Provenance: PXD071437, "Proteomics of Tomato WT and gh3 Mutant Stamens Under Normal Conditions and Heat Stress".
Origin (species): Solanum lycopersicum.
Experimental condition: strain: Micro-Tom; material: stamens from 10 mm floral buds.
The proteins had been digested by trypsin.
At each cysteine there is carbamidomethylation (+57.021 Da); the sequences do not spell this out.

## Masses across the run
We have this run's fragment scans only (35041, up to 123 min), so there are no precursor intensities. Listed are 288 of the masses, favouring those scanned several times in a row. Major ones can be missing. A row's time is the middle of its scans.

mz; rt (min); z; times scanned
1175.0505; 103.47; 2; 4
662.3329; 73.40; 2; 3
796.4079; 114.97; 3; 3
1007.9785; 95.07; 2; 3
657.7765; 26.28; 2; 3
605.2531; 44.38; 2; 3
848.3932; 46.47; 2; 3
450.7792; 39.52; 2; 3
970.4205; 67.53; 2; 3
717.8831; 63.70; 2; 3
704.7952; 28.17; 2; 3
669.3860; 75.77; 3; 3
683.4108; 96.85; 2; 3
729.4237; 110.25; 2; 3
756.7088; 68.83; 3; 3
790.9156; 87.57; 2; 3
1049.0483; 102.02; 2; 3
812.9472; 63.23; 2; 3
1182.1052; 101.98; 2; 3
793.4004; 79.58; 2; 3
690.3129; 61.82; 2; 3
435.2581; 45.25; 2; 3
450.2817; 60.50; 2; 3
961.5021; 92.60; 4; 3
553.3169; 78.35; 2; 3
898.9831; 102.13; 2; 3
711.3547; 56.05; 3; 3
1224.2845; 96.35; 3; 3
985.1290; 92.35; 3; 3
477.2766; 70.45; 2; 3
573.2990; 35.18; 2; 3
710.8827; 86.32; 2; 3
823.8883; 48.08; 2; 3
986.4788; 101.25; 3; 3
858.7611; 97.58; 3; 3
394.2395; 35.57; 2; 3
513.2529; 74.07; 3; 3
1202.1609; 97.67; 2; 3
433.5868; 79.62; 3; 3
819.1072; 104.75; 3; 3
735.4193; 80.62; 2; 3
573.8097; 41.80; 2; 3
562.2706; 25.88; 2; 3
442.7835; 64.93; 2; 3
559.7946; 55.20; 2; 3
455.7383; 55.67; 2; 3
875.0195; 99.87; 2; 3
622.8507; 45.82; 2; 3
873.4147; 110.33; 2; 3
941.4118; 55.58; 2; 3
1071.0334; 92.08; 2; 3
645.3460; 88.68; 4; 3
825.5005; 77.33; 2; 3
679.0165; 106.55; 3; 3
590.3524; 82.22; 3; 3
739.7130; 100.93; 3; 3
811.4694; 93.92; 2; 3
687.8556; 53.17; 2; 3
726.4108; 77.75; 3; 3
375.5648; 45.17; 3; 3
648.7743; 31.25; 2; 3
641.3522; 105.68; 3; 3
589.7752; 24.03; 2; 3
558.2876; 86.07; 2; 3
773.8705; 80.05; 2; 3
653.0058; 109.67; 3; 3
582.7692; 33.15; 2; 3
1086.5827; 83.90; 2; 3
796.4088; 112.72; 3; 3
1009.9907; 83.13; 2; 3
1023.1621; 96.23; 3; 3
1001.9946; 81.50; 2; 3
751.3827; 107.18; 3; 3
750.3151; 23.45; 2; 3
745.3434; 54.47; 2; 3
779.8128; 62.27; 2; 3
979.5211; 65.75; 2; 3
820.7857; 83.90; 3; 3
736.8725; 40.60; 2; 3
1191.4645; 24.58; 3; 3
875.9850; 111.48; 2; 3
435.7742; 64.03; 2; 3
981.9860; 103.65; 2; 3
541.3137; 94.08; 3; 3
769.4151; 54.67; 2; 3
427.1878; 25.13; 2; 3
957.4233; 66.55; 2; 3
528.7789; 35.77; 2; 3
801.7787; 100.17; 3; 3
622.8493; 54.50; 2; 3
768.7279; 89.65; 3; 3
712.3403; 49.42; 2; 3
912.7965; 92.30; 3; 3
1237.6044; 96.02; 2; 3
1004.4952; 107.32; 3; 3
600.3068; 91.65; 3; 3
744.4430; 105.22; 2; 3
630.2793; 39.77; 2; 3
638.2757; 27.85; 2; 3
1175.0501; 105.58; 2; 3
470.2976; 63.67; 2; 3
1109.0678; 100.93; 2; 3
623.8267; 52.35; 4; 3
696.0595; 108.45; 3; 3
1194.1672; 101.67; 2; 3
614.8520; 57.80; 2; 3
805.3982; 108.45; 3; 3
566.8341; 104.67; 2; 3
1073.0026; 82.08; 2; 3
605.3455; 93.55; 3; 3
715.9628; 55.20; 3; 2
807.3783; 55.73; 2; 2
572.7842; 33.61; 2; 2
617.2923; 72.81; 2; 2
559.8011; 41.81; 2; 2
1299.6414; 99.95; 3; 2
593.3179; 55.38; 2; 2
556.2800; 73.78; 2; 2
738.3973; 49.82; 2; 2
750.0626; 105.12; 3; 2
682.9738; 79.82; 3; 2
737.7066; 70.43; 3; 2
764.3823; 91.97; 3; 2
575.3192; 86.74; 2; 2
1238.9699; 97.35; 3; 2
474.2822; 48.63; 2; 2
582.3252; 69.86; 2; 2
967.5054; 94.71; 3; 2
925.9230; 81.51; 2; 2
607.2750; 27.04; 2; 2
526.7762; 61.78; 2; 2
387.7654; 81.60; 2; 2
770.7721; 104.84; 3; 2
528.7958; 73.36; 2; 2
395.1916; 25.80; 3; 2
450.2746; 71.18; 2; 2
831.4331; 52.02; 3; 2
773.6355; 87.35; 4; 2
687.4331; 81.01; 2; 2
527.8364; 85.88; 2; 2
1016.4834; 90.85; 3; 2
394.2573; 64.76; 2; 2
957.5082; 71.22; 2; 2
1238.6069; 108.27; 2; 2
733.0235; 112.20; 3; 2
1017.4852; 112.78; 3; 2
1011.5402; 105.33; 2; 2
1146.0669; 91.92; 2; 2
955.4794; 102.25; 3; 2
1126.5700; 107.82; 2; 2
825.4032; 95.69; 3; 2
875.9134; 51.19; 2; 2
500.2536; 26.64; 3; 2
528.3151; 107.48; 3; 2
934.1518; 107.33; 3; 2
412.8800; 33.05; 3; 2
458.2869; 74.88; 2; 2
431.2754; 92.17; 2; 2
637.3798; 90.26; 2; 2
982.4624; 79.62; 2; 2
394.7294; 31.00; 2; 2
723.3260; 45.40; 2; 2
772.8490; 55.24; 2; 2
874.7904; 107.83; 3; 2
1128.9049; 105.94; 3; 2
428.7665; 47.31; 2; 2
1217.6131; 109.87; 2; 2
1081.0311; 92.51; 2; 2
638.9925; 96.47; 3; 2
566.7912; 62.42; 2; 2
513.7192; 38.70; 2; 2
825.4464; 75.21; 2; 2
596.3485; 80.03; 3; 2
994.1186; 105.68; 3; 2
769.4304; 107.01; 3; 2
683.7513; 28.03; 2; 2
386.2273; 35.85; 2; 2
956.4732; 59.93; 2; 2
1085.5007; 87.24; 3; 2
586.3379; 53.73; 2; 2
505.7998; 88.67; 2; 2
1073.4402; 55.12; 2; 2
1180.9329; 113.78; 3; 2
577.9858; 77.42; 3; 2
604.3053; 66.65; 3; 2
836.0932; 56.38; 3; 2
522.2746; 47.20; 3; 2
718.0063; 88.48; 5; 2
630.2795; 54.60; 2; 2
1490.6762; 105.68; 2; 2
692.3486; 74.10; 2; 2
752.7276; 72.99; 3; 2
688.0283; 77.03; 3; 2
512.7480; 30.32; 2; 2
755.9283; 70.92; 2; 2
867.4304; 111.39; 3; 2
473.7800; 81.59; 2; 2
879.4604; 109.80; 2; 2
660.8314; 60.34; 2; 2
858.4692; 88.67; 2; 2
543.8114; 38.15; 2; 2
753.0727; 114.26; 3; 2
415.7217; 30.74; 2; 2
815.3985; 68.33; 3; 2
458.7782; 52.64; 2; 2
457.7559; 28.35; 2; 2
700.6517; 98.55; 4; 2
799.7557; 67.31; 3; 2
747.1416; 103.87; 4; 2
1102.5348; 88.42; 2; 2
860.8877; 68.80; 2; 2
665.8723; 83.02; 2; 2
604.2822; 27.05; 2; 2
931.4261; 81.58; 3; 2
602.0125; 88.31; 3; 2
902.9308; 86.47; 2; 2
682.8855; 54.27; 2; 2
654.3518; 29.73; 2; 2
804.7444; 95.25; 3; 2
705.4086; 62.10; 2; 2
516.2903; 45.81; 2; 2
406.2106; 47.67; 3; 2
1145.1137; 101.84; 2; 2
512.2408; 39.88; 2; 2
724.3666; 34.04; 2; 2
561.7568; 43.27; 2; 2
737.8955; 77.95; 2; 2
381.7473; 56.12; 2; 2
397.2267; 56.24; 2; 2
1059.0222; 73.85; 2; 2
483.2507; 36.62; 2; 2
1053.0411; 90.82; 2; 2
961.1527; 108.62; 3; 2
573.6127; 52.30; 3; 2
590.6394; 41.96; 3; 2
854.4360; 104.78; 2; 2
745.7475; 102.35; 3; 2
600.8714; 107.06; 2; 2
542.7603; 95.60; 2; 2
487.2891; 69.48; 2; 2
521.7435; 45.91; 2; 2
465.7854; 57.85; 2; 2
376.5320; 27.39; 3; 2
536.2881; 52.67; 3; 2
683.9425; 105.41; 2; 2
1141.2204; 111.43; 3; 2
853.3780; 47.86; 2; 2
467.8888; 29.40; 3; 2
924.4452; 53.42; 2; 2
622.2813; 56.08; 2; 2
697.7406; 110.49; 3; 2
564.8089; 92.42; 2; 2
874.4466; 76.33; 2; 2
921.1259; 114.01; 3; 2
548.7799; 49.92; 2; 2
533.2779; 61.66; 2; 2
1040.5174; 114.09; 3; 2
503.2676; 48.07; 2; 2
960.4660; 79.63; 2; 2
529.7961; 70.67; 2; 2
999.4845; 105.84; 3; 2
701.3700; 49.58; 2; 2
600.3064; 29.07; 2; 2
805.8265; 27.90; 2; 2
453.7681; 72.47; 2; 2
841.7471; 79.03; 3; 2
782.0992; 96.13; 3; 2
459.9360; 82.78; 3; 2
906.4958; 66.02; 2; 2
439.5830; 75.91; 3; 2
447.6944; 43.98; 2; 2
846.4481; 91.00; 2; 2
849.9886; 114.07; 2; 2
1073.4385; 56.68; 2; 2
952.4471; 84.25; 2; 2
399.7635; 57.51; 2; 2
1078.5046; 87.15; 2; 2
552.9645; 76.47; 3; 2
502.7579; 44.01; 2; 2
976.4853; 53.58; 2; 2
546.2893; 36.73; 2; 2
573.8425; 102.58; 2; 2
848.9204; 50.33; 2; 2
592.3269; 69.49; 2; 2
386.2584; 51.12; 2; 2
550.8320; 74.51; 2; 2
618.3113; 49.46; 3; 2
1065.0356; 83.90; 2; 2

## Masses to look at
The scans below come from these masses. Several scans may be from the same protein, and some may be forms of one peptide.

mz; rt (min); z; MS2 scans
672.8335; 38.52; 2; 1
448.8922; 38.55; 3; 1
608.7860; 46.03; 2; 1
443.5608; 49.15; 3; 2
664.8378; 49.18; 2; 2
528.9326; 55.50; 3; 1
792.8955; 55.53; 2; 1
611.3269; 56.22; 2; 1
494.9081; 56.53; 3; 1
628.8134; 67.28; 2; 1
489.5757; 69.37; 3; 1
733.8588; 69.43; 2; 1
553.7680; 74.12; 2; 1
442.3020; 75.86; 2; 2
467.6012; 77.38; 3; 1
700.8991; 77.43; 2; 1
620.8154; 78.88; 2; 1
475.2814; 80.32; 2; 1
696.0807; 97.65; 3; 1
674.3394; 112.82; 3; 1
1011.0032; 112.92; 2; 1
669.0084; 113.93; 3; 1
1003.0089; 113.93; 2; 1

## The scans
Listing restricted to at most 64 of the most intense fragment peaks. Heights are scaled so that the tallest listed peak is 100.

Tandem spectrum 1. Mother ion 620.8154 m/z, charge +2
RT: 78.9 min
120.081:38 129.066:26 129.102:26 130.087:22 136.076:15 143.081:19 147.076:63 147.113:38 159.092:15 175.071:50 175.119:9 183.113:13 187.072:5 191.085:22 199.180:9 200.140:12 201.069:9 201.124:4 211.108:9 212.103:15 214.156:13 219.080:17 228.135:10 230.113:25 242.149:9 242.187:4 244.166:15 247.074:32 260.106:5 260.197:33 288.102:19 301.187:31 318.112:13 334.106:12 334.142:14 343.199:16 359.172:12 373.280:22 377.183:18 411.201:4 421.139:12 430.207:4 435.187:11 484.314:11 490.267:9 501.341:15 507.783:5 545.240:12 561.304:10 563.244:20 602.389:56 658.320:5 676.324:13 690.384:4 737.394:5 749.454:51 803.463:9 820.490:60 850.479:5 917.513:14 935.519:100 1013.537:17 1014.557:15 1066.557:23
Candidates, best first: {"SSMDAFTQILK": "secure, 99%"}
Peak labels: imm F at 120.081, y1-H2O at 129.102, y1-NH3 at 130.087, a2 at 147.076, y1 at 147.113, b2 at 175.071, int. DA at 187.072, int. SM-CO at 191.085, int. SM-H2O at 201.069, int. TQ-H2O at 212.103, int. QI-CO at 214.156, int. SM at 219.080, int. TQ at 230.113, int. QI at 242.149, y2-H2O at 242.187, int. MD at 247.074, y2 at 260.197, b3-H2O at 288.102, int. MDA at 318.112, int. SMD at 334.106, int. DAF at 334.142, int. TQI at 343.199, int. FTQ-H2O at 359.172, y3 at 373.280, int. FTQ at 377.183, b4 at 421.139, int. DAFT at 435.187, y4-NH3 at 484.314, int. FTQI at 490.267, y4 at 501.341, y5 at 602.389, y6 at 749.454, y7-NH3 at 803.463, y7 at 820.490, y8-H2O at 917.513, y8 at 935.519, y9 at 1066.557

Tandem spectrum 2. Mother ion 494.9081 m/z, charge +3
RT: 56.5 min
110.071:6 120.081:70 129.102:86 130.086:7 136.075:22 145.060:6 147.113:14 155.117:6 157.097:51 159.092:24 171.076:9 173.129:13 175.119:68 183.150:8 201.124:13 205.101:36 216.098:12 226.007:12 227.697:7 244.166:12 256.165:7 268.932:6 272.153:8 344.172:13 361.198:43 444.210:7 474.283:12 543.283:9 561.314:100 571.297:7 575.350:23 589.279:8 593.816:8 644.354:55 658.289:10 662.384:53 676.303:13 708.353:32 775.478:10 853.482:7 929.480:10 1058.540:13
Candidates, best first: {"TMKEEGVM[Oxidation]SLWR": "secure, 99%"}
Peak labels: imm W at 159.092, y1 at 175.119, a2 at 205.101, y4-H2O(2+) at 272.153, y2-NH3 at 344.172, y2 at 361.198, int. KEEG at 444.210, y3 at 474.283, y4 at 561.314, y5-CH4SO at 644.354, b6-H2O at 658.289, b6 at 676.303, y5 at 708.353, y8-CH4SO at 929.480

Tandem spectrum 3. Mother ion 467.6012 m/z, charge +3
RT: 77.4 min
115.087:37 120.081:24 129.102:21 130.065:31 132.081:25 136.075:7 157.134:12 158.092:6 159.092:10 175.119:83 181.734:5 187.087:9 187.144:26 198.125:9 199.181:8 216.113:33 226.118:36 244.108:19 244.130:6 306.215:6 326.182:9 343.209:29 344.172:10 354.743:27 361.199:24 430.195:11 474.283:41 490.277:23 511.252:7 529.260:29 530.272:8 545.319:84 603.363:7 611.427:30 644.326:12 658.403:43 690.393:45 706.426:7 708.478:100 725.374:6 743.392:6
Candidates, best first: {"TIKDEGVLALWR": "secure, 99%"}
Peak labels: y1-NH3 at 158.092, imm W at 159.092, y1 at 175.119, a2 at 187.144, y2-NH3 at 344.172, y2 at 361.199, int. KDEG at 430.195, y3 at 474.283, y4 at 545.319, b6 at 644.326, y5 at 658.403, b7 at 743.392

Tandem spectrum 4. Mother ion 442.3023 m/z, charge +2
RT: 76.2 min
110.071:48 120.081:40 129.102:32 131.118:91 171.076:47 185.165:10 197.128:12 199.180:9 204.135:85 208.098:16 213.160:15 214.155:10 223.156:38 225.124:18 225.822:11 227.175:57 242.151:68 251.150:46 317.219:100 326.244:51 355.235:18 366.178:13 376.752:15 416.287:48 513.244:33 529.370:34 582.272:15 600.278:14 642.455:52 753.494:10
Candidates, best first: {"LQLLVLGK": "secure, 99%"}
Peak labels: y1-H2O at 129.102, int. LV-CO at 185.165, int. LL-CO at 199.180, y2 at 204.135, int. LV at 213.160, a2 at 214.155, b2-NH3 at 225.124, int. LL at 227.175, b2 at 242.151, y3 at 317.219, int. LLV at 326.244, b3 at 355.235, y4 at 416.287, y5 at 529.370, y6 at 642.455, y7-NH3 at 753.494

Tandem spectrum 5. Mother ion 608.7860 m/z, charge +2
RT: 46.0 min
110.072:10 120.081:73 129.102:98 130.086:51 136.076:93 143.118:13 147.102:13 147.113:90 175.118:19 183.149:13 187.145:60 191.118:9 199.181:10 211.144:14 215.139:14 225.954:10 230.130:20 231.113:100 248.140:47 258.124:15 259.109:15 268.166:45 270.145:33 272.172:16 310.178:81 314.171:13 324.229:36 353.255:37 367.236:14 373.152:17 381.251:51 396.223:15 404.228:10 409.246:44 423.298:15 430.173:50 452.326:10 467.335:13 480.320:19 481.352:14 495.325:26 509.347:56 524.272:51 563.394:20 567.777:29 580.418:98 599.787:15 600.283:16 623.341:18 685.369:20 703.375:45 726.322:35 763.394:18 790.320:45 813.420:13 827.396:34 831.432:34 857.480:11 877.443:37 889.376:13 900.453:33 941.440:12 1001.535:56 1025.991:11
Candidates, best first: {"QFNGM[Oxidation]VDVYK": "secure, 99%"}
Peak labels: imm F at 120.081, y1-H2O at 129.102, y1-NH3 at 130.086, imm Y at 136.076, y1 at 147.113, a2 at 248.140, b2-H2O at 258.124, b2-NH3 at 259.109, y2 at 310.178, int. VDV at 314.171, b3-NH3 at 373.152, y3 at 409.246, b4-NH3 at 430.173, y4 at 524.272, prec-H2O(2+) at 599.787, prec-H2O(2+)+i at 600.283, y5 at 623.341, y7-CH4SO at 763.394, b7-H2O at 790.320, y7 at 827.396, y8-CH4SO at 877.443, y8 at 941.440

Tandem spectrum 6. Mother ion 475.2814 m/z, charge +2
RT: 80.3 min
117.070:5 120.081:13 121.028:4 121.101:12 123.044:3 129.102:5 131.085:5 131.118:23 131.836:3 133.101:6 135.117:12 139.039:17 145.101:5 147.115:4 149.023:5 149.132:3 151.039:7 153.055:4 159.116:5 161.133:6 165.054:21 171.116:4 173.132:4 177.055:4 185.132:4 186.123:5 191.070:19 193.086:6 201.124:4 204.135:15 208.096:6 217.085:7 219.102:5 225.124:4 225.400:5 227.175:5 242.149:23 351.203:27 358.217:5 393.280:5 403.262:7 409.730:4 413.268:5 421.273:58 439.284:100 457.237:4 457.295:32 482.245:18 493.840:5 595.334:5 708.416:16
Candidates, best first: {"LQLIMFGK": "secure, 99%"}
Peak labels: imm F at 120.081, y1-H2O at 129.102, y1 at 147.115, y2-H2O at 186.123, y2 at 204.135, b2-NH3 at 225.124, b2 at 242.149, y3 at 351.203, int. LIM at 358.217, y4 at 482.245, y5 at 595.334, y6 at 708.416

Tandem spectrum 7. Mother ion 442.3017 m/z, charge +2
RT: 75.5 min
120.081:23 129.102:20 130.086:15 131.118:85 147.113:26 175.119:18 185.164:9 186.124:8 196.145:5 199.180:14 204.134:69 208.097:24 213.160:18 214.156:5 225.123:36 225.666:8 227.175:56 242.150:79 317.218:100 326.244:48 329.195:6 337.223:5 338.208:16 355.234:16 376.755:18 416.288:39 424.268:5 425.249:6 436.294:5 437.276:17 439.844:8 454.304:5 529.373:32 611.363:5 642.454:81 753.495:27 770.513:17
Same precursor as scan 4. Shared peaks include scan 4's b2, b3, y2, y3, y4, y5 and y6.
Candidates, best first: {"LQLLVLGK": "secure, 99%"}
Peak labels: y1-H2O at 129.102, y1-NH3 at 130.086, y1 at 147.113, int. LV-CO at 185.164, y2-H2O at 186.124, int. LL-CO at 199.180, y2 at 204.134, int. LV at 213.160, a2 at 214.156, b2-NH3 at 225.123, int. LL at 227.175, b2 at 242.150, y3 at 317.218, int. LLV at 326.244, b3-H2O at 337.223, b3-NH3 at 338.208, b3 at 355.234, y4 at 416.288, int. QLLV at 454.304, y5 at 529.373, y6 at 642.454, y7 at 770.513

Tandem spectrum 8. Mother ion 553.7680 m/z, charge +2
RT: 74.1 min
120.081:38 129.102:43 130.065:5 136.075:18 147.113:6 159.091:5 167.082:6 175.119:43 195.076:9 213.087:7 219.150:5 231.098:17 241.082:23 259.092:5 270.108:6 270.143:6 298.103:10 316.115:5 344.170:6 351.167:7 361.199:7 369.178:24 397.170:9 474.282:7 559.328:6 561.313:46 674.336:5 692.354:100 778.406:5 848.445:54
Compared with scan 2, the neutral mass is about 376.18 Da lighter. Recurring here: that scan's y1, y2, y3 and y4.
Candidates, best first: {"EEGVMSLWR": "secure, 99%"}
Peak labels: imm W at 159.091, y1 at 175.119, a2 at 231.098, b2-H2O at 241.082, b2 at 259.092, b3-H2O at 298.103, b3 at 316.115, y2-NH3 at 344.170, y2 at 361.199, b4-H2O at 397.170, y3 at 474.282, y4 at 561.313, y5 at 692.354, y7 at 848.445

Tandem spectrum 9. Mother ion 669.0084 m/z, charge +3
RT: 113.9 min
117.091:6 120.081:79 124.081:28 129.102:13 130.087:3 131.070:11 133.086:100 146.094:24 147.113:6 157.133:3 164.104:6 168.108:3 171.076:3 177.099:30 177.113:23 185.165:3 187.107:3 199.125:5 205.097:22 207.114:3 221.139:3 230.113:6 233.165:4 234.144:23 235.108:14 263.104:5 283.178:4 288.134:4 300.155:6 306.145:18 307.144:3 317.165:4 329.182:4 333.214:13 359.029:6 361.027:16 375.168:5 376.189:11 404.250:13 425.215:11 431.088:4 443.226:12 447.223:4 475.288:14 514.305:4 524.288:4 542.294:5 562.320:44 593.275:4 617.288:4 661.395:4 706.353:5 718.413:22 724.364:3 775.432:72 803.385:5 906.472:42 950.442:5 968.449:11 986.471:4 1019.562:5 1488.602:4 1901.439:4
Candidates, best first: {"GFTSFAIDFLMGGVSAAVSK": "secure, 99%"}
Peak labels: imm F at 120.081, y1-H2O at 129.102, y1-NH3 at 130.087, y1 at 147.113, int. VS at 187.107, b2 at 205.097, int. SF-CO at 207.114, int. SAA at 230.113, y2 at 234.144, int. SF at 235.108, int. DF at 263.104, b3-H2O at 288.134, int. AID at 300.155, b3 at 306.145, int. VSAA at 329.182, y3 at 333.214, b4-H2O at 375.168, int. IDF at 376.189, y4 at 404.250, int. FAID at 447.223, y5 at 475.288, y6 at 562.320, b6-H2O at 593.275, y7 at 661.395, b7-H2O at 706.353, y8 at 718.413, b7 at 724.364, y9 at 775.432, y10 at 906.472, b9-H2O at 968.449, b9 at 986.471, y11 at 1019.562

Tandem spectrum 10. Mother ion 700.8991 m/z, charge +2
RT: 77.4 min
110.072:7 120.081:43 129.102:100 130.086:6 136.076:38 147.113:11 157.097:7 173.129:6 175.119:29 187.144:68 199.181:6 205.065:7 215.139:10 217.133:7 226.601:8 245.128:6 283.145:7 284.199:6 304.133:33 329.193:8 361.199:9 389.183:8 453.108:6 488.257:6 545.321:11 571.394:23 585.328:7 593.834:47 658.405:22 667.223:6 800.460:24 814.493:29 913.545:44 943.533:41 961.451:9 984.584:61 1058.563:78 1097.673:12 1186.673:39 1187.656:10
Same neutral mass as scan 3, at another charge and at about the same time. The peaks in common include that scan's y1, y2, y4 and y5.
Candidates, best first: {"TIKDEGVLALWR": "secure, 99%"}
Peak labels: int. GV-CO at 129.102, int. GV at 157.097, y1 at 175.119, a2 at 187.144, b2 at 215.139, int. VLA at 284.199, y2 at 361.199, y4 at 545.321, y10(2+) at 593.834, y5 at 658.405, y7 at 814.493, y8 at 943.533, y9 at 1058.563

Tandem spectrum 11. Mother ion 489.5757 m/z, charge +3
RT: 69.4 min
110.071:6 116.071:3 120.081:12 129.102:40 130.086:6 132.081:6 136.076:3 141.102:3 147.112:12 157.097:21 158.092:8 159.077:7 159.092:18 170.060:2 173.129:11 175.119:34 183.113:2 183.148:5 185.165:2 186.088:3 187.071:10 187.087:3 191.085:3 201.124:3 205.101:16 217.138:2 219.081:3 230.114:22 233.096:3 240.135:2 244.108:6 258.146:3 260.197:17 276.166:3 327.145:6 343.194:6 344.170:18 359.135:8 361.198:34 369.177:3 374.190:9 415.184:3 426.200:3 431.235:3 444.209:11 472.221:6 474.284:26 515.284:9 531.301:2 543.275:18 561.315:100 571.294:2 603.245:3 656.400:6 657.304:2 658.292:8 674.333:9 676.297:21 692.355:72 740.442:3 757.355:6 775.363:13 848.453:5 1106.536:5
Against scan 2, the neutral mass is about 16.00 Da lighter. Shared peaks include scan 2's b6, y1, y2, y3 and y4. Shifted by that mass: that scan's y5 to 692.355.
Candidates, best first: {"TMKEEGVMSLWR": "secure, 99%"}
Peak labels: int. GV-CO at 129.102, int. GV at 157.097, y1-NH3 at 158.092, int. EG-CO at 159.077, imm W at 159.092, int. SL-CO at 173.129, y1 at 175.119, int. SL-H2O at 183.113, int. EG at 187.071, int. MS-CO at 191.085, int. SL at 201.124, a2 at 205.101, int. MS at 219.081, b2 at 233.096, int. KE-H2O at 240.135, int. KE at 258.146, y2 at 361.198, int. EEGV at 415.184, int. VMSL at 431.235, int. KEEG at 444.209, b4-H2O at 472.221, y3 at 474.284, y4 at 561.315, b6-H2O at 658.292, b6 at 676.297, y5 at 692.355, b7-H2O at 757.355, b7 at 775.363, y7 at 848.453

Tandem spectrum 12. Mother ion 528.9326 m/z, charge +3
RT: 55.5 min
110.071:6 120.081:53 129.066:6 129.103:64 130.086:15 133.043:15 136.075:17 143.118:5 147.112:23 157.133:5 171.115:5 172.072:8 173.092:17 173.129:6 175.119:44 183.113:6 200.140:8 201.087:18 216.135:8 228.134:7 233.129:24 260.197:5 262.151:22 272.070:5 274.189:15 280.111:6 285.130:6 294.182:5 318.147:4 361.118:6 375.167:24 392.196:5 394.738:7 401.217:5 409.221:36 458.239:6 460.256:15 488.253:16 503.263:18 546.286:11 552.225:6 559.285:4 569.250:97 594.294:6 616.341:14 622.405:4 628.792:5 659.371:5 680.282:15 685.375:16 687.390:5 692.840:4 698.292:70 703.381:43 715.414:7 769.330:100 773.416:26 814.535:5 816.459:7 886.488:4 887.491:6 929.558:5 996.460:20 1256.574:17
Candidates, best first: {"LSKPYGGIAECFSR": "secure, 99%"}
Peak labels: imm F at 120.081, imm C(cam) at 133.043, imm Y at 136.075, int. GI-CO at 143.118, int. GI at 171.115, int. AE-CO at 173.092, a2 at 173.129, y1 at 175.119, b2-H2O at 183.113, int. AE at 201.087, int. SK at 216.135, int. GGI at 228.134, y2 at 262.151, y4(2+) at 285.130, int. PYG at 318.147, int. AEC at 361.118, int. PYGG at 375.167, y3-NH3 at 392.196, y3 at 409.221, int. PYGGI at 488.253, y4-NH3 at 552.225, int. PYGGIA at 559.285, y4 at 569.250, y11(2+) at 628.792, y5-H2O at 680.282, b7-H2O at 685.375, y12(2+) at 692.840, y5 at 698.292, b7 at 703.381, y6 at 769.330, b8 at 816.459, b9 at 887.491, y9 at 996.460, y11 at 1256.574

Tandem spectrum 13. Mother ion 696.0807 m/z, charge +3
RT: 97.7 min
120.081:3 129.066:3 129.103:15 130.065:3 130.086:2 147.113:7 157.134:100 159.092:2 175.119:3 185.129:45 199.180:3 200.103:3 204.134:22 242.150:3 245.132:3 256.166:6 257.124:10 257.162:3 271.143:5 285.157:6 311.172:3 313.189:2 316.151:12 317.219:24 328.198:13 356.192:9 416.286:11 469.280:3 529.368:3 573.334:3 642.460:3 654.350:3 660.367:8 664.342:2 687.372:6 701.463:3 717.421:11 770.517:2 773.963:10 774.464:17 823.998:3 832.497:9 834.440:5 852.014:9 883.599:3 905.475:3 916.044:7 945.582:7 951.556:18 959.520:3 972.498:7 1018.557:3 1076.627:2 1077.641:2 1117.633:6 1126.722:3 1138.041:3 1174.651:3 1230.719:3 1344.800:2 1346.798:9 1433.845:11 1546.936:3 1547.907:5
Against scan 4, this peptide measures about 1202.63 Da heavier. The peaks in common include scan 4's y2, y3, y4, y5 and y6.
Candidates, best first: {"AIAGAGVLSGYDKLQLLVLGK": "secure, 99%"}
Peak labels: int. AG at 129.066, y1-H2O at 129.103, y1-NH3 at 130.086, y1 at 147.113, a2 at 157.134, b2 at 185.129, int. AGA at 200.103, y2 at 204.134, int. LQ at 242.150, b3 at 256.166, int. AGAG at 257.124, int. GAGV at 285.157, b4 at 313.189, y3 at 317.219, y4 at 416.286, y5 at 529.368, y6 at 642.460, y13(2+) at 717.421, y7 at 770.517, y14(2+) at 773.963, y14(2+)+i at 774.464, y16(2+) at 852.014, y8 at 883.599, y18(2+) at 916.044, y19(2+) at 951.556, y10 at 1126.722, y12 at 1346.798, y13 at 1433.845, y14 at 1546.936

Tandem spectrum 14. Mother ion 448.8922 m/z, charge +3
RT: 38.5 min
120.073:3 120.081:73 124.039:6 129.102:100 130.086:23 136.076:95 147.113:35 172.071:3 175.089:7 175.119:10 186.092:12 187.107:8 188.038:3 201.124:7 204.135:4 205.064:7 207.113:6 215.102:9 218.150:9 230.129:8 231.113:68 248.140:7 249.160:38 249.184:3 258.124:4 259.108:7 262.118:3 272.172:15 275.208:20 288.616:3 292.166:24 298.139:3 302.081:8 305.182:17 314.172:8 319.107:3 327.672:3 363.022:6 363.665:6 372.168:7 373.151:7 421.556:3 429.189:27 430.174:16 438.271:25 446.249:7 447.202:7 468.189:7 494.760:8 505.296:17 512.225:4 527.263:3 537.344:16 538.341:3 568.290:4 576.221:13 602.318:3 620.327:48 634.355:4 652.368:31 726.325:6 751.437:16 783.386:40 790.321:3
Compared with scan 5, this peptide measures about 128.10 Da heavier. The peaks in common include scan 5's y1. Moved by the same mass: that scan's y2 to 438.271 (y3 here), y3 to 537.344 (y4 here), y4 to 652.368 (y5 here), y5 to 751.437 (y6 here).
Candidates, best first: {"QFNGM[Oxidation]VDVYKK": "secure, 99%"}
Peak labels: imm F at 120.081, y1-H2O at 129.102, y1-NH3 at 130.086, imm Y at 136.076, y1 at 147.113, int. NG at 172.071, int. VD-CO at 187.107, int. GM[Oxidation] at 205.064, int. VD at 215.102, a2 at 248.140, b2-H2O at 258.124, b2-NH3 at 259.108, int. FN at 262.118, y2 at 275.208, int. YK at 292.166, int. VDV at 314.172, int. NGM[Oxidation] at 319.107, b3-H2O at 372.168, b3-NH3 at 373.151, b4-H2O at 429.189, b4-NH3 at 430.174, y3 at 438.271, b4 at 447.202, y4 at 537.344, b5-H2O at 576.221, y5-H2O at 634.355, y5 at 652.368, y6 at 751.437, b7-H2O at 790.321
Probable co-eluting peptide: LYDSLSAK (2+, m/z 448.74): y2 at 218.150, y3 at 305.182, y5 at 505.296, y6 at 620.327, y7 at 783.386

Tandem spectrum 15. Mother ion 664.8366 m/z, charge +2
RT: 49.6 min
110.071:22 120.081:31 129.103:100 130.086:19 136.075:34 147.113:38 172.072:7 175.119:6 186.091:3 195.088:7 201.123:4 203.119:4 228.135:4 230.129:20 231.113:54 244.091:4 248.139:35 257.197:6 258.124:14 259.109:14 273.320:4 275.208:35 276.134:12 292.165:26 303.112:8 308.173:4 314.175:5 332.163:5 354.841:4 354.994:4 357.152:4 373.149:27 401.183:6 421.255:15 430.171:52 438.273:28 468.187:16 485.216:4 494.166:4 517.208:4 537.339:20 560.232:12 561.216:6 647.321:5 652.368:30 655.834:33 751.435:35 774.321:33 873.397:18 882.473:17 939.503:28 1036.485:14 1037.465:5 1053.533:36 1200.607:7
Compared with scan 14, this peptide measures about 16.00 Da lighter. Recurring here: that scan's y1, y2, y3, y4, y5 and y6.
Candidates, best first: {"QFNGMVDVYKK": "secure, 99%"}
Peak labels: imm F at 120.081, y1-H2O at 129.103, y1-NH3 at 130.086, imm Y at 136.075, y1 at 147.113, int. NG at 172.072, a2 at 248.139, y2-H2O at 257.197, b2-H2O at 258.124, b2-NH3 at 259.109, y2 at 275.208, b2 at 276.134, int. YK at 292.165, int. NGM at 303.112, b3-NH3 at 373.149, b4-NH3 at 430.171, y3 at 438.273, y4 at 537.339, b5-H2O at 560.232, b5-NH3 at 561.216, y5 at 652.368, prec-H2O(2+) at 655.834, y6 at 751.435, b7-H2O at 774.321, b8-H2O at 873.397, y7 at 882.473, y8 at 939.503, y9 at 1053.533, y10 at 1200.607

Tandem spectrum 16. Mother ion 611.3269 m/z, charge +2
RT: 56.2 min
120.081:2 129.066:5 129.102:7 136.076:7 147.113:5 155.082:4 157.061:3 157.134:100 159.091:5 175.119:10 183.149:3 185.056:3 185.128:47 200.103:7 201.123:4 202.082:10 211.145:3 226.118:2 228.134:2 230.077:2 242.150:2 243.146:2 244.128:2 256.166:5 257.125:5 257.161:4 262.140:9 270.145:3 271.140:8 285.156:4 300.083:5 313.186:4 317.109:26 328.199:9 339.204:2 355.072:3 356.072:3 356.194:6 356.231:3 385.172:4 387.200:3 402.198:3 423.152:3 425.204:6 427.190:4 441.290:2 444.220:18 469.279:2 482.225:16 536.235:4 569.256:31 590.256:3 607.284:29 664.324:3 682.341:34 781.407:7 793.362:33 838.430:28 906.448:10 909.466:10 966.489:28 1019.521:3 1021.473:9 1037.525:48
Against scan 13, the neutral mass is about 864.58 Da lighter. Recurring here: scan 13's b2, b3, b4 and y1. Shifted by that mass: that scan's y10 to 262.140 (y2 here), y12 to 482.225 (y4 here), y13 to 569.256 (y5 here), y14 to 682.341 (y6 here).
Candidates, best first: {"AIAGAGVLSGYDK": "secure, 99%"}
Peak labels: int. AG at 129.066, y1-H2O at 129.102, imm Y at 136.076, y1 at 147.113, a2 at 157.134, b2 at 185.128, int. AGA at 200.103, int. LS at 201.123, int. AGV at 228.134, int. IAG at 242.150, y2-H2O at 244.128, b3 at 256.166, int. AGAG at 257.125, y2 at 262.140, int. GAGV at 285.156, b4 at 313.186, int. SGYD at 423.152, y3 at 425.204, y4 at 482.225, y5 at 569.256, y6-H2O at 664.324, y6 at 682.341, y7 at 781.407, y8 at 838.430, y9 at 909.466, y10 at 966.489, y11-H2O at 1019.521, y11 at 1037.525

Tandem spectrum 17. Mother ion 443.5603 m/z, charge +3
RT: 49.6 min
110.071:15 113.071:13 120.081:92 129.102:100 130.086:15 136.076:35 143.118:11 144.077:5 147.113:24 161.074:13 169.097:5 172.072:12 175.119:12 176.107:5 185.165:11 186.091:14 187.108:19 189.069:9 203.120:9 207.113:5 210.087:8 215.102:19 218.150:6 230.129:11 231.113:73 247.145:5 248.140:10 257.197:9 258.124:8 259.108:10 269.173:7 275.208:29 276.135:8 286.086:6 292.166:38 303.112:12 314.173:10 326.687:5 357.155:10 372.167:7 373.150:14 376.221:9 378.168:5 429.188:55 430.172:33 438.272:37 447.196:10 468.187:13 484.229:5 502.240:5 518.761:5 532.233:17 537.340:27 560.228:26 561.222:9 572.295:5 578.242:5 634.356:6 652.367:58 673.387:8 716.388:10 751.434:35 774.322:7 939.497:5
The same neutral mass as scan 15, at another charge and at about the same time. The peaks in common include scan 15's b2, y1, y2, y3, y4, y5, y6 and y8.
Candidates, best first: {"QFNGMVDVYKK": "secure, 99%"}
Peak labels: imm F at 120.081, y1-H2O at 129.102, y1-NH3 at 130.086, imm Y at 136.076, int. NG-CO at 144.077, y1 at 147.113, int. GM-CO at 161.074, int. NG at 172.072, int. VD-CO at 187.108, int. GM at 189.069, int. VD at 215.102, a2 at 248.140, y2-H2O at 257.197, b2-H2O at 258.124, b2-NH3 at 259.108, y4(2+) at 269.173, y2 at 275.208, b2 at 276.135, int. YK at 292.166, int. NGM at 303.112, int. VDV at 314.173, y5(2+) at 326.687, b3-H2O at 372.167, b3-NH3 at 373.150, y6(2+) at 376.221, int. DVY at 378.168, b4-H2O at 429.188, b4-NH3 at 430.172, y3 at 438.272, b4 at 447.196, y9-NH3(2+) at 518.761, y4 at 537.340, b5-H2O at 560.228, b5 at 578.242, y5-H2O at 634.356, y5 at 652.367, y6 at 751.434, b7-H2O at 774.322, y8 at 939.497

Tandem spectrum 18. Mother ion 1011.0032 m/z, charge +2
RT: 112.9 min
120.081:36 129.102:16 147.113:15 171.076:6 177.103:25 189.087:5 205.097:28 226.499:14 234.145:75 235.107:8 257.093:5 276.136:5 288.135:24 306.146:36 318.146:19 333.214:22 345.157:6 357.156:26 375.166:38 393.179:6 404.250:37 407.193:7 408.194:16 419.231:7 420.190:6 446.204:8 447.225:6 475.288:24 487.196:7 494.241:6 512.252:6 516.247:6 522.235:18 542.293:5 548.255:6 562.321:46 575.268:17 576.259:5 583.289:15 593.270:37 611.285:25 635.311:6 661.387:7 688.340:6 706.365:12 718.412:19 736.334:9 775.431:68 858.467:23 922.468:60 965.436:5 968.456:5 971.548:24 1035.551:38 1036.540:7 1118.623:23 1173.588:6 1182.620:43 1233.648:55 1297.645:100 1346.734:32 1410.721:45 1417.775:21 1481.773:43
Compared with scan 9, this peptide measures about 15.99 Da heavier. The peaks in common include scan 9's y2, y3, y4, y5, y6, y7, y8 and y9. Moved by the same mass: that scan's y10 to 922.468, y11 to 1035.551.
Candidates, best first: {"GFTSFAIDFLM[Oxidation]GGVSAAVSK": "secure, 99%"}
Peak labels: imm F at 120.081, y1-H2O at 129.102, y1 at 147.113, int. TS-H2O at 171.076, a2 at 177.103, int. TS at 189.087, b2 at 205.097, y2 at 234.145, int. SF at 235.107, b3-H2O at 288.135, b3 at 306.146, int. LM[Oxidation]G at 318.146, y3 at 333.214, b4-H2O at 375.166, b4 at 393.179, y4 at 404.250, int. TSFA at 407.193, int. FLM[Oxidation] at 408.194, int. SFAI at 419.231, int. FAID at 447.225, y5 at 475.288, b5-H2O at 522.235, y6 at 562.321, a6 at 583.289, b6-H2O at 593.270, b6 at 611.285, y7 at 661.387, y8 at 718.412, y9 at 775.431, y10-CH4SO at 858.467, y10 at 922.468, b9-H2O at 968.456, y11-CH4SO at 971.548, y11 at 1035.551, y12-CH4SO at 1118.623, y12 at 1182.620, y13-CH4SO at 1233.648, y13 at 1297.645, y14-CH4SO at 1346.734, y14 at 1410.721, y15-CH4SO at 1417.775, y15 at 1481.773

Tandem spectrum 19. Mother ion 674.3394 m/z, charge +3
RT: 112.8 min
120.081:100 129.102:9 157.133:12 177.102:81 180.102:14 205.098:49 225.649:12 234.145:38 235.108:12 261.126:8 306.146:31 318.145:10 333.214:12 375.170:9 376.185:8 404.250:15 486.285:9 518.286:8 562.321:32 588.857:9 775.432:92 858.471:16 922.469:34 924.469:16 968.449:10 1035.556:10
The same neutral mass as scan 18, in a different charge state and at about the same time. Recurring here: that scan's b3, y2, y3, y4, y6, y9, y10 and y11.
Candidates, best first: {"GFTSFAIDFLM[Oxidation]GGVSAAVSK": "probable, 90%"}
Peak labels: imm F at 120.081, y1-H2O at 129.102, a2 at 177.102, b2 at 205.098, y2 at 234.145, int. SF at 235.108, int. LM[Oxidation] at 261.126, b3 at 306.146, y3 at 333.214, b4-H2O at 375.170, int. IDF at 376.185, y4 at 404.250, y11(2+) at 518.286, y6 at 562.321, y9 at 775.432, y10-CH4SO at 858.471, y10 at 922.469, b9-H2O at 968.449, y11 at 1035.556

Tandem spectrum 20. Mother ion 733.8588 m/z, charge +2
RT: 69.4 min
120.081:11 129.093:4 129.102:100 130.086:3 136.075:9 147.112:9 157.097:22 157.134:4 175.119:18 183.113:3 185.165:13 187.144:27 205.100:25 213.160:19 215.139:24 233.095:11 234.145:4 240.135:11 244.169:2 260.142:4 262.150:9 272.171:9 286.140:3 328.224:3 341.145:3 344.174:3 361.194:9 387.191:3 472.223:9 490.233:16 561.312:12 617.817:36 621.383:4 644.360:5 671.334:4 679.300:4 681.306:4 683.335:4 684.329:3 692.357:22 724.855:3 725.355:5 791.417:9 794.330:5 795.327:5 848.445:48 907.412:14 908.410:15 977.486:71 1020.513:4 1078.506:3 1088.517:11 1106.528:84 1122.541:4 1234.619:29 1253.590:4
Same neutral mass as scan 11, at another charge and at about the same time. Recurring here: that scan's b2, y1, y4, y5 and y7.
Candidates, best first: {"TMKEEGVMSLWR": "secure, 99%"}
Peak labels: int. GV-CO at 129.102, int. GV at 157.097, y1 at 175.119, a2 at 205.100, b2 at 233.095, int. MK at 260.142, int. EGV at 286.140, y2-NH3 at 344.174, b3 at 361.194, b4-H2O at 472.223, b4 at 490.233, y4 at 561.312, y10(2+) at 617.817, y11(2+) at 683.335, y5 at 692.357, prec-H2O(2+) at 724.855, prec-NH3(2+) at 725.355, y6 at 791.417, y7 at 848.445, y8 at 977.486, b10-H2O at 1088.517, b10 at 1106.528, y10 at 1234.619

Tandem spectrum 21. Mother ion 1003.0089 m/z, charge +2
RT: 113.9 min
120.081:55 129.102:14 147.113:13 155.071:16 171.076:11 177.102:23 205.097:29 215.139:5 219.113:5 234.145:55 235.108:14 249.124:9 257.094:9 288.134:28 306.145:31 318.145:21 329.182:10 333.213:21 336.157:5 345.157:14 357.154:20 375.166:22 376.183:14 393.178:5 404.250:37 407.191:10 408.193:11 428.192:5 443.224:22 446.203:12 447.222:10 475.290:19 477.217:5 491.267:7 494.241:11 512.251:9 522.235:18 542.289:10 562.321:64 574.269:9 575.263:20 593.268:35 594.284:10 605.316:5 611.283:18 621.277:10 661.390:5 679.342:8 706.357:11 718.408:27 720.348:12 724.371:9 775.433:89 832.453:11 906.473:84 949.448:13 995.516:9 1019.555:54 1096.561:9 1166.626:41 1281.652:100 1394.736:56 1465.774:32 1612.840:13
Same neutral mass as scan 9, in a different charge state and at about the same time. The peaks in common include that scan's y4, y5, y6, y7, y8, y9, y10 and y11.
Candidates, best first: {"GFTSFAIDFLMGGVSAAVSK": "secure, 99%"}
Peak labels: imm F at 120.081, y1-H2O at 129.102, y1 at 147.113, a2 at 177.102, b2 at 205.097, int. FA at 219.113, y2 at 234.145, int. SF at 235.108, int. FT at 249.124, b3-H2O at 288.134, b3 at 306.145, int. FTS-H2O at 318.145, int. VSAA at 329.182, y3 at 333.213, int. FTS at 336.157, int. MGGV at 345.157, b4-H2O at 375.166, b4 at 393.178, y4 at 404.250, int. TSFA at 407.191, int. FAID at 447.222, y5 at 475.290, b5-H2O at 522.235, y6 at 562.321, b6-H2O at 593.268, b6 at 611.283, y7 at 661.390, b7-H2O at 706.357, y8 at 718.408, b7 at 724.371, y9 at 775.433, y10 at 906.473, y11 at 1019.555, y12 at 1166.626, y13 at 1281.652, y14 at 1394.736, y15 at 1465.774, y16 at 1612.840

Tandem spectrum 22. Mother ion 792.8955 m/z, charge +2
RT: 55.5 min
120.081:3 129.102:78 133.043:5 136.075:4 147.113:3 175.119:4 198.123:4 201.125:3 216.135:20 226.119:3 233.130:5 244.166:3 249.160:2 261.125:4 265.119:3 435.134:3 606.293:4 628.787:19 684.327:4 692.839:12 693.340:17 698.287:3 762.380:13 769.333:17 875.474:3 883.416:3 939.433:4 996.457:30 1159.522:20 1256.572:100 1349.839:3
The same neutral mass as scan 12, in a different charge state and at about the same time. The peaks in common include that scan's y1, y5, y6, y9, y11, y11(2+) and y12(2+).
Candidates, best first: {"LSKPYGGIAECFSR": "secure, 99%"}
Peak labels: imm F at 120.081, imm C(cam) at 133.043, imm Y at 136.075, y1 at 175.119, int. SK-H2O at 198.123, b2 at 201.125, int. SK at 216.135, int. PY-CO at 233.130, int. PY at 261.125, y11(2+) at 628.787, y12-NH3(2+) at 684.327, y12(2+) at 692.839, y12(2+)+i at 693.340, y5 at 698.287, y6 at 769.333, y8 at 939.433, y9 at 996.457, y10 at 1159.522, y11 at 1256.572

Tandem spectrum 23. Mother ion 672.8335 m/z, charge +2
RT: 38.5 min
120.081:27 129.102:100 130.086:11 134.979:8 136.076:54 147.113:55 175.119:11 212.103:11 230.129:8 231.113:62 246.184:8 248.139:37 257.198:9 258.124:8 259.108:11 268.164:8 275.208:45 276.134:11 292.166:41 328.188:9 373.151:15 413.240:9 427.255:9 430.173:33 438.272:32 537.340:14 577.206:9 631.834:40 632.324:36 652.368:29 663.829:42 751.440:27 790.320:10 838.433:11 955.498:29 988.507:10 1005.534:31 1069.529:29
Same neutral mass as scan 14, in a different charge state and at about the same time. Recurring here: that scan's y1, y2, y3, y4, y5 and y6.
Candidates, best first: {"QFNGM[Oxidation]VDVYKK": "secure, 99%"}
Peak labels: imm F at 120.081, y1-H2O at 129.102, y1-NH3 at 130.086, imm Y at 136.076, y1 at 147.113, a2 at 248.139, y2-H2O at 257.198, b2-H2O at 258.124, b2-NH3 at 259.108, y2 at 275.208, b2 at 276.134, int. YK at 292.166, b3-NH3 at 373.151, b4-NH3 at 430.173, y3 at 438.272, y4 at 537.340, b5-NH3 at 577.206, y5 at 652.368, prec-H2O(2+) at 663.829, y6 at 751.440, b7-H2O at 790.320, y8 at 955.498, y9-CH4SO at 1005.534, y9 at 1069.529

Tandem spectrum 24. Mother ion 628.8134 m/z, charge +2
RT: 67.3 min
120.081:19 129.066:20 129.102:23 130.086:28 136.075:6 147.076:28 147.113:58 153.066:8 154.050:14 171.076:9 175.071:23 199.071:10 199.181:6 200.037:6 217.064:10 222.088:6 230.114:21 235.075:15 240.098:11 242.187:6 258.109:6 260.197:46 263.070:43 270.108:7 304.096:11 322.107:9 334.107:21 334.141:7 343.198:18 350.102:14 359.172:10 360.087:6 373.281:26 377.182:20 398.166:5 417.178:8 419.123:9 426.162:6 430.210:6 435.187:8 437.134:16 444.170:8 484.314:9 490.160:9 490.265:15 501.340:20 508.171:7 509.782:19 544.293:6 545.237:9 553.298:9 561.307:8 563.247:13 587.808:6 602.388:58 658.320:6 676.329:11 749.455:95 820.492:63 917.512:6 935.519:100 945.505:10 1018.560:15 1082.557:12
Relative to scan 1, this peptide measures about 16.00 Da heavier. The peaks in common include that scan's y1, y2, y3, y4, y5, y6, y7 and y8. Moved by the same mass: scan 1's b4 to 437.134, y9 to 1082.557.
Candidates, best first: {"SSM[Oxidation]DAFTQILK": "secure, 99%"}
Peak labels: imm F at 120.081, y1-H2O at 129.102, y1-NH3 at 130.086, a2 at 147.076, y1 at 147.113, b2 at 175.071, int. SM[Oxidation]-H2O at 217.064, int. TQ at 230.114, int. SM[Oxidation] at 235.075, y2-H2O at 242.187, b3-CH4SO at 258.109, y2 at 260.197, int. M[Oxidation]D at 263.070, b3-H2O at 304.096, b3 at 322.107, int. M[Oxidation]DA at 334.107, int. DAF at 334.141, int. TQI at 343.198, int. SM[Oxidation]D at 350.102, int. FTQ-H2O at 359.172, y3 at 373.281, int. FTQ at 377.182, b4-H2O at 419.123, int. DAFT at 435.187, b4 at 437.134, b5-CH4SO at 444.170, y4-NH3 at 484.314, b5-H2O at 490.160, int. FTQI at 490.265, y4 at 501.340, b5 at 508.171, y5 at 602.388, y6 at 749.455, y7 at 820.492, y8-H2O at 917.512, y8 at 935.519, y9-CH4SO at 1018.560, y9 at 1082.557

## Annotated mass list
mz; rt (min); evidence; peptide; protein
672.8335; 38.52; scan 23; QFNGM[Oxidation]VDVYKK; ADP/ATP translocase (A0A3Q7EJC0)
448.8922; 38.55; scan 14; QFNGM[Oxidation]VDVYKK; ADP/ATP translocase (A0A3Q7EJC0)
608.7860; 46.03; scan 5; QFNGM[Oxidation]VDVYK; ADP/ATP translocase (A0A3Q7EJC0)
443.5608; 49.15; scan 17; QFNGMVDVYKK; ADP/ATP translocase (A0A3Q7EJC0)
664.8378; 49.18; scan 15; QFNGMVDVYKK; ADP/ATP translocase (A0A3Q7EJC0)
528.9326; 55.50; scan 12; LSKPYGGIAECFSR; ADP/ATP translocase (A0A3Q7EJC0)
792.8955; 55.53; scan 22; LSKPYGGIAECFSR; ADP/ATP translocase (A0A3Q7EJC0)
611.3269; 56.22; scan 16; AIAGAGVLSGYDK; ADP/ATP translocase (A0A3Q7EJC0)
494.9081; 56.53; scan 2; TMKEEGVM[Oxidation]SLWR; ADP/ATP translocase (A0A3Q7EJC0)
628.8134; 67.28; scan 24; SSM[Oxidation]DAFTQILK; ADP/ATP translocase (A0A3Q7EJC0)
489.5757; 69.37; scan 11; TMKEEGVMSLWR; ADP/ATP translocase (A0A3Q7EJC0)
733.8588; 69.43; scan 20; TMKEEGVMSLWR; ADP/ATP translocase (A0A3Q7EJC0)
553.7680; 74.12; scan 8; EEGVMSLWR; ADP/ATP translocase (A0A3Q7EJC0)
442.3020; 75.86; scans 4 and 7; LQLLVLGK; ADP/ATP translocase (A0A3Q7EJC0)
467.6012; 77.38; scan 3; TIKDEGVLALWR; a variant or close relative of ADP/ATP translocase (A0A3Q7EJC0)
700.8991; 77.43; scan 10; TIKDEGVLALWR; a variant or close relative of ADP/ATP translocase (A0A3Q7EJC0)
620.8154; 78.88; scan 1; SSMDAFTQILK; ADP/ATP translocase (A0A3Q7EJC0)
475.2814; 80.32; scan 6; LQLIMFGK; a variant or close relative of ADP/ATP translocase (A0A3Q7EJC0)
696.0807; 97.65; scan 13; AIAGAGVLSGYDKLQLLVLGK; ADP/ATP translocase (A0A3Q7EJC0)
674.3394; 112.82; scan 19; GFTSFAIDFLM[Oxidation]GGVSAAVSK; ADP/ATP translocase (A0A3Q7EJC0)
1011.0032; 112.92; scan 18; GFTSFAIDFLM[Oxidation]GGVSAAVSK; ADP/ATP translocase (A0A3Q7EJC0)
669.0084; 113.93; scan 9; GFTSFAIDFLMGGVSAAVSK; ADP/ATP translocase (A0A3Q7EJC0)
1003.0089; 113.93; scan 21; GFTSFAIDFLMGGVSAAVSK; ADP/ATP translocase (A0A3Q7EJC0)

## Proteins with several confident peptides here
- Scans 1, 2, 3, 4, 5, 6, 7, 8, 9, 10, 11, 12, 13, 14, 15, 16, 17, 18, 19, 20, 21, 22, 23 and 24: 12 peptides of ADP/ATP translocase (LOC101243929, A0A3Q7EJC0) or of its close relatives.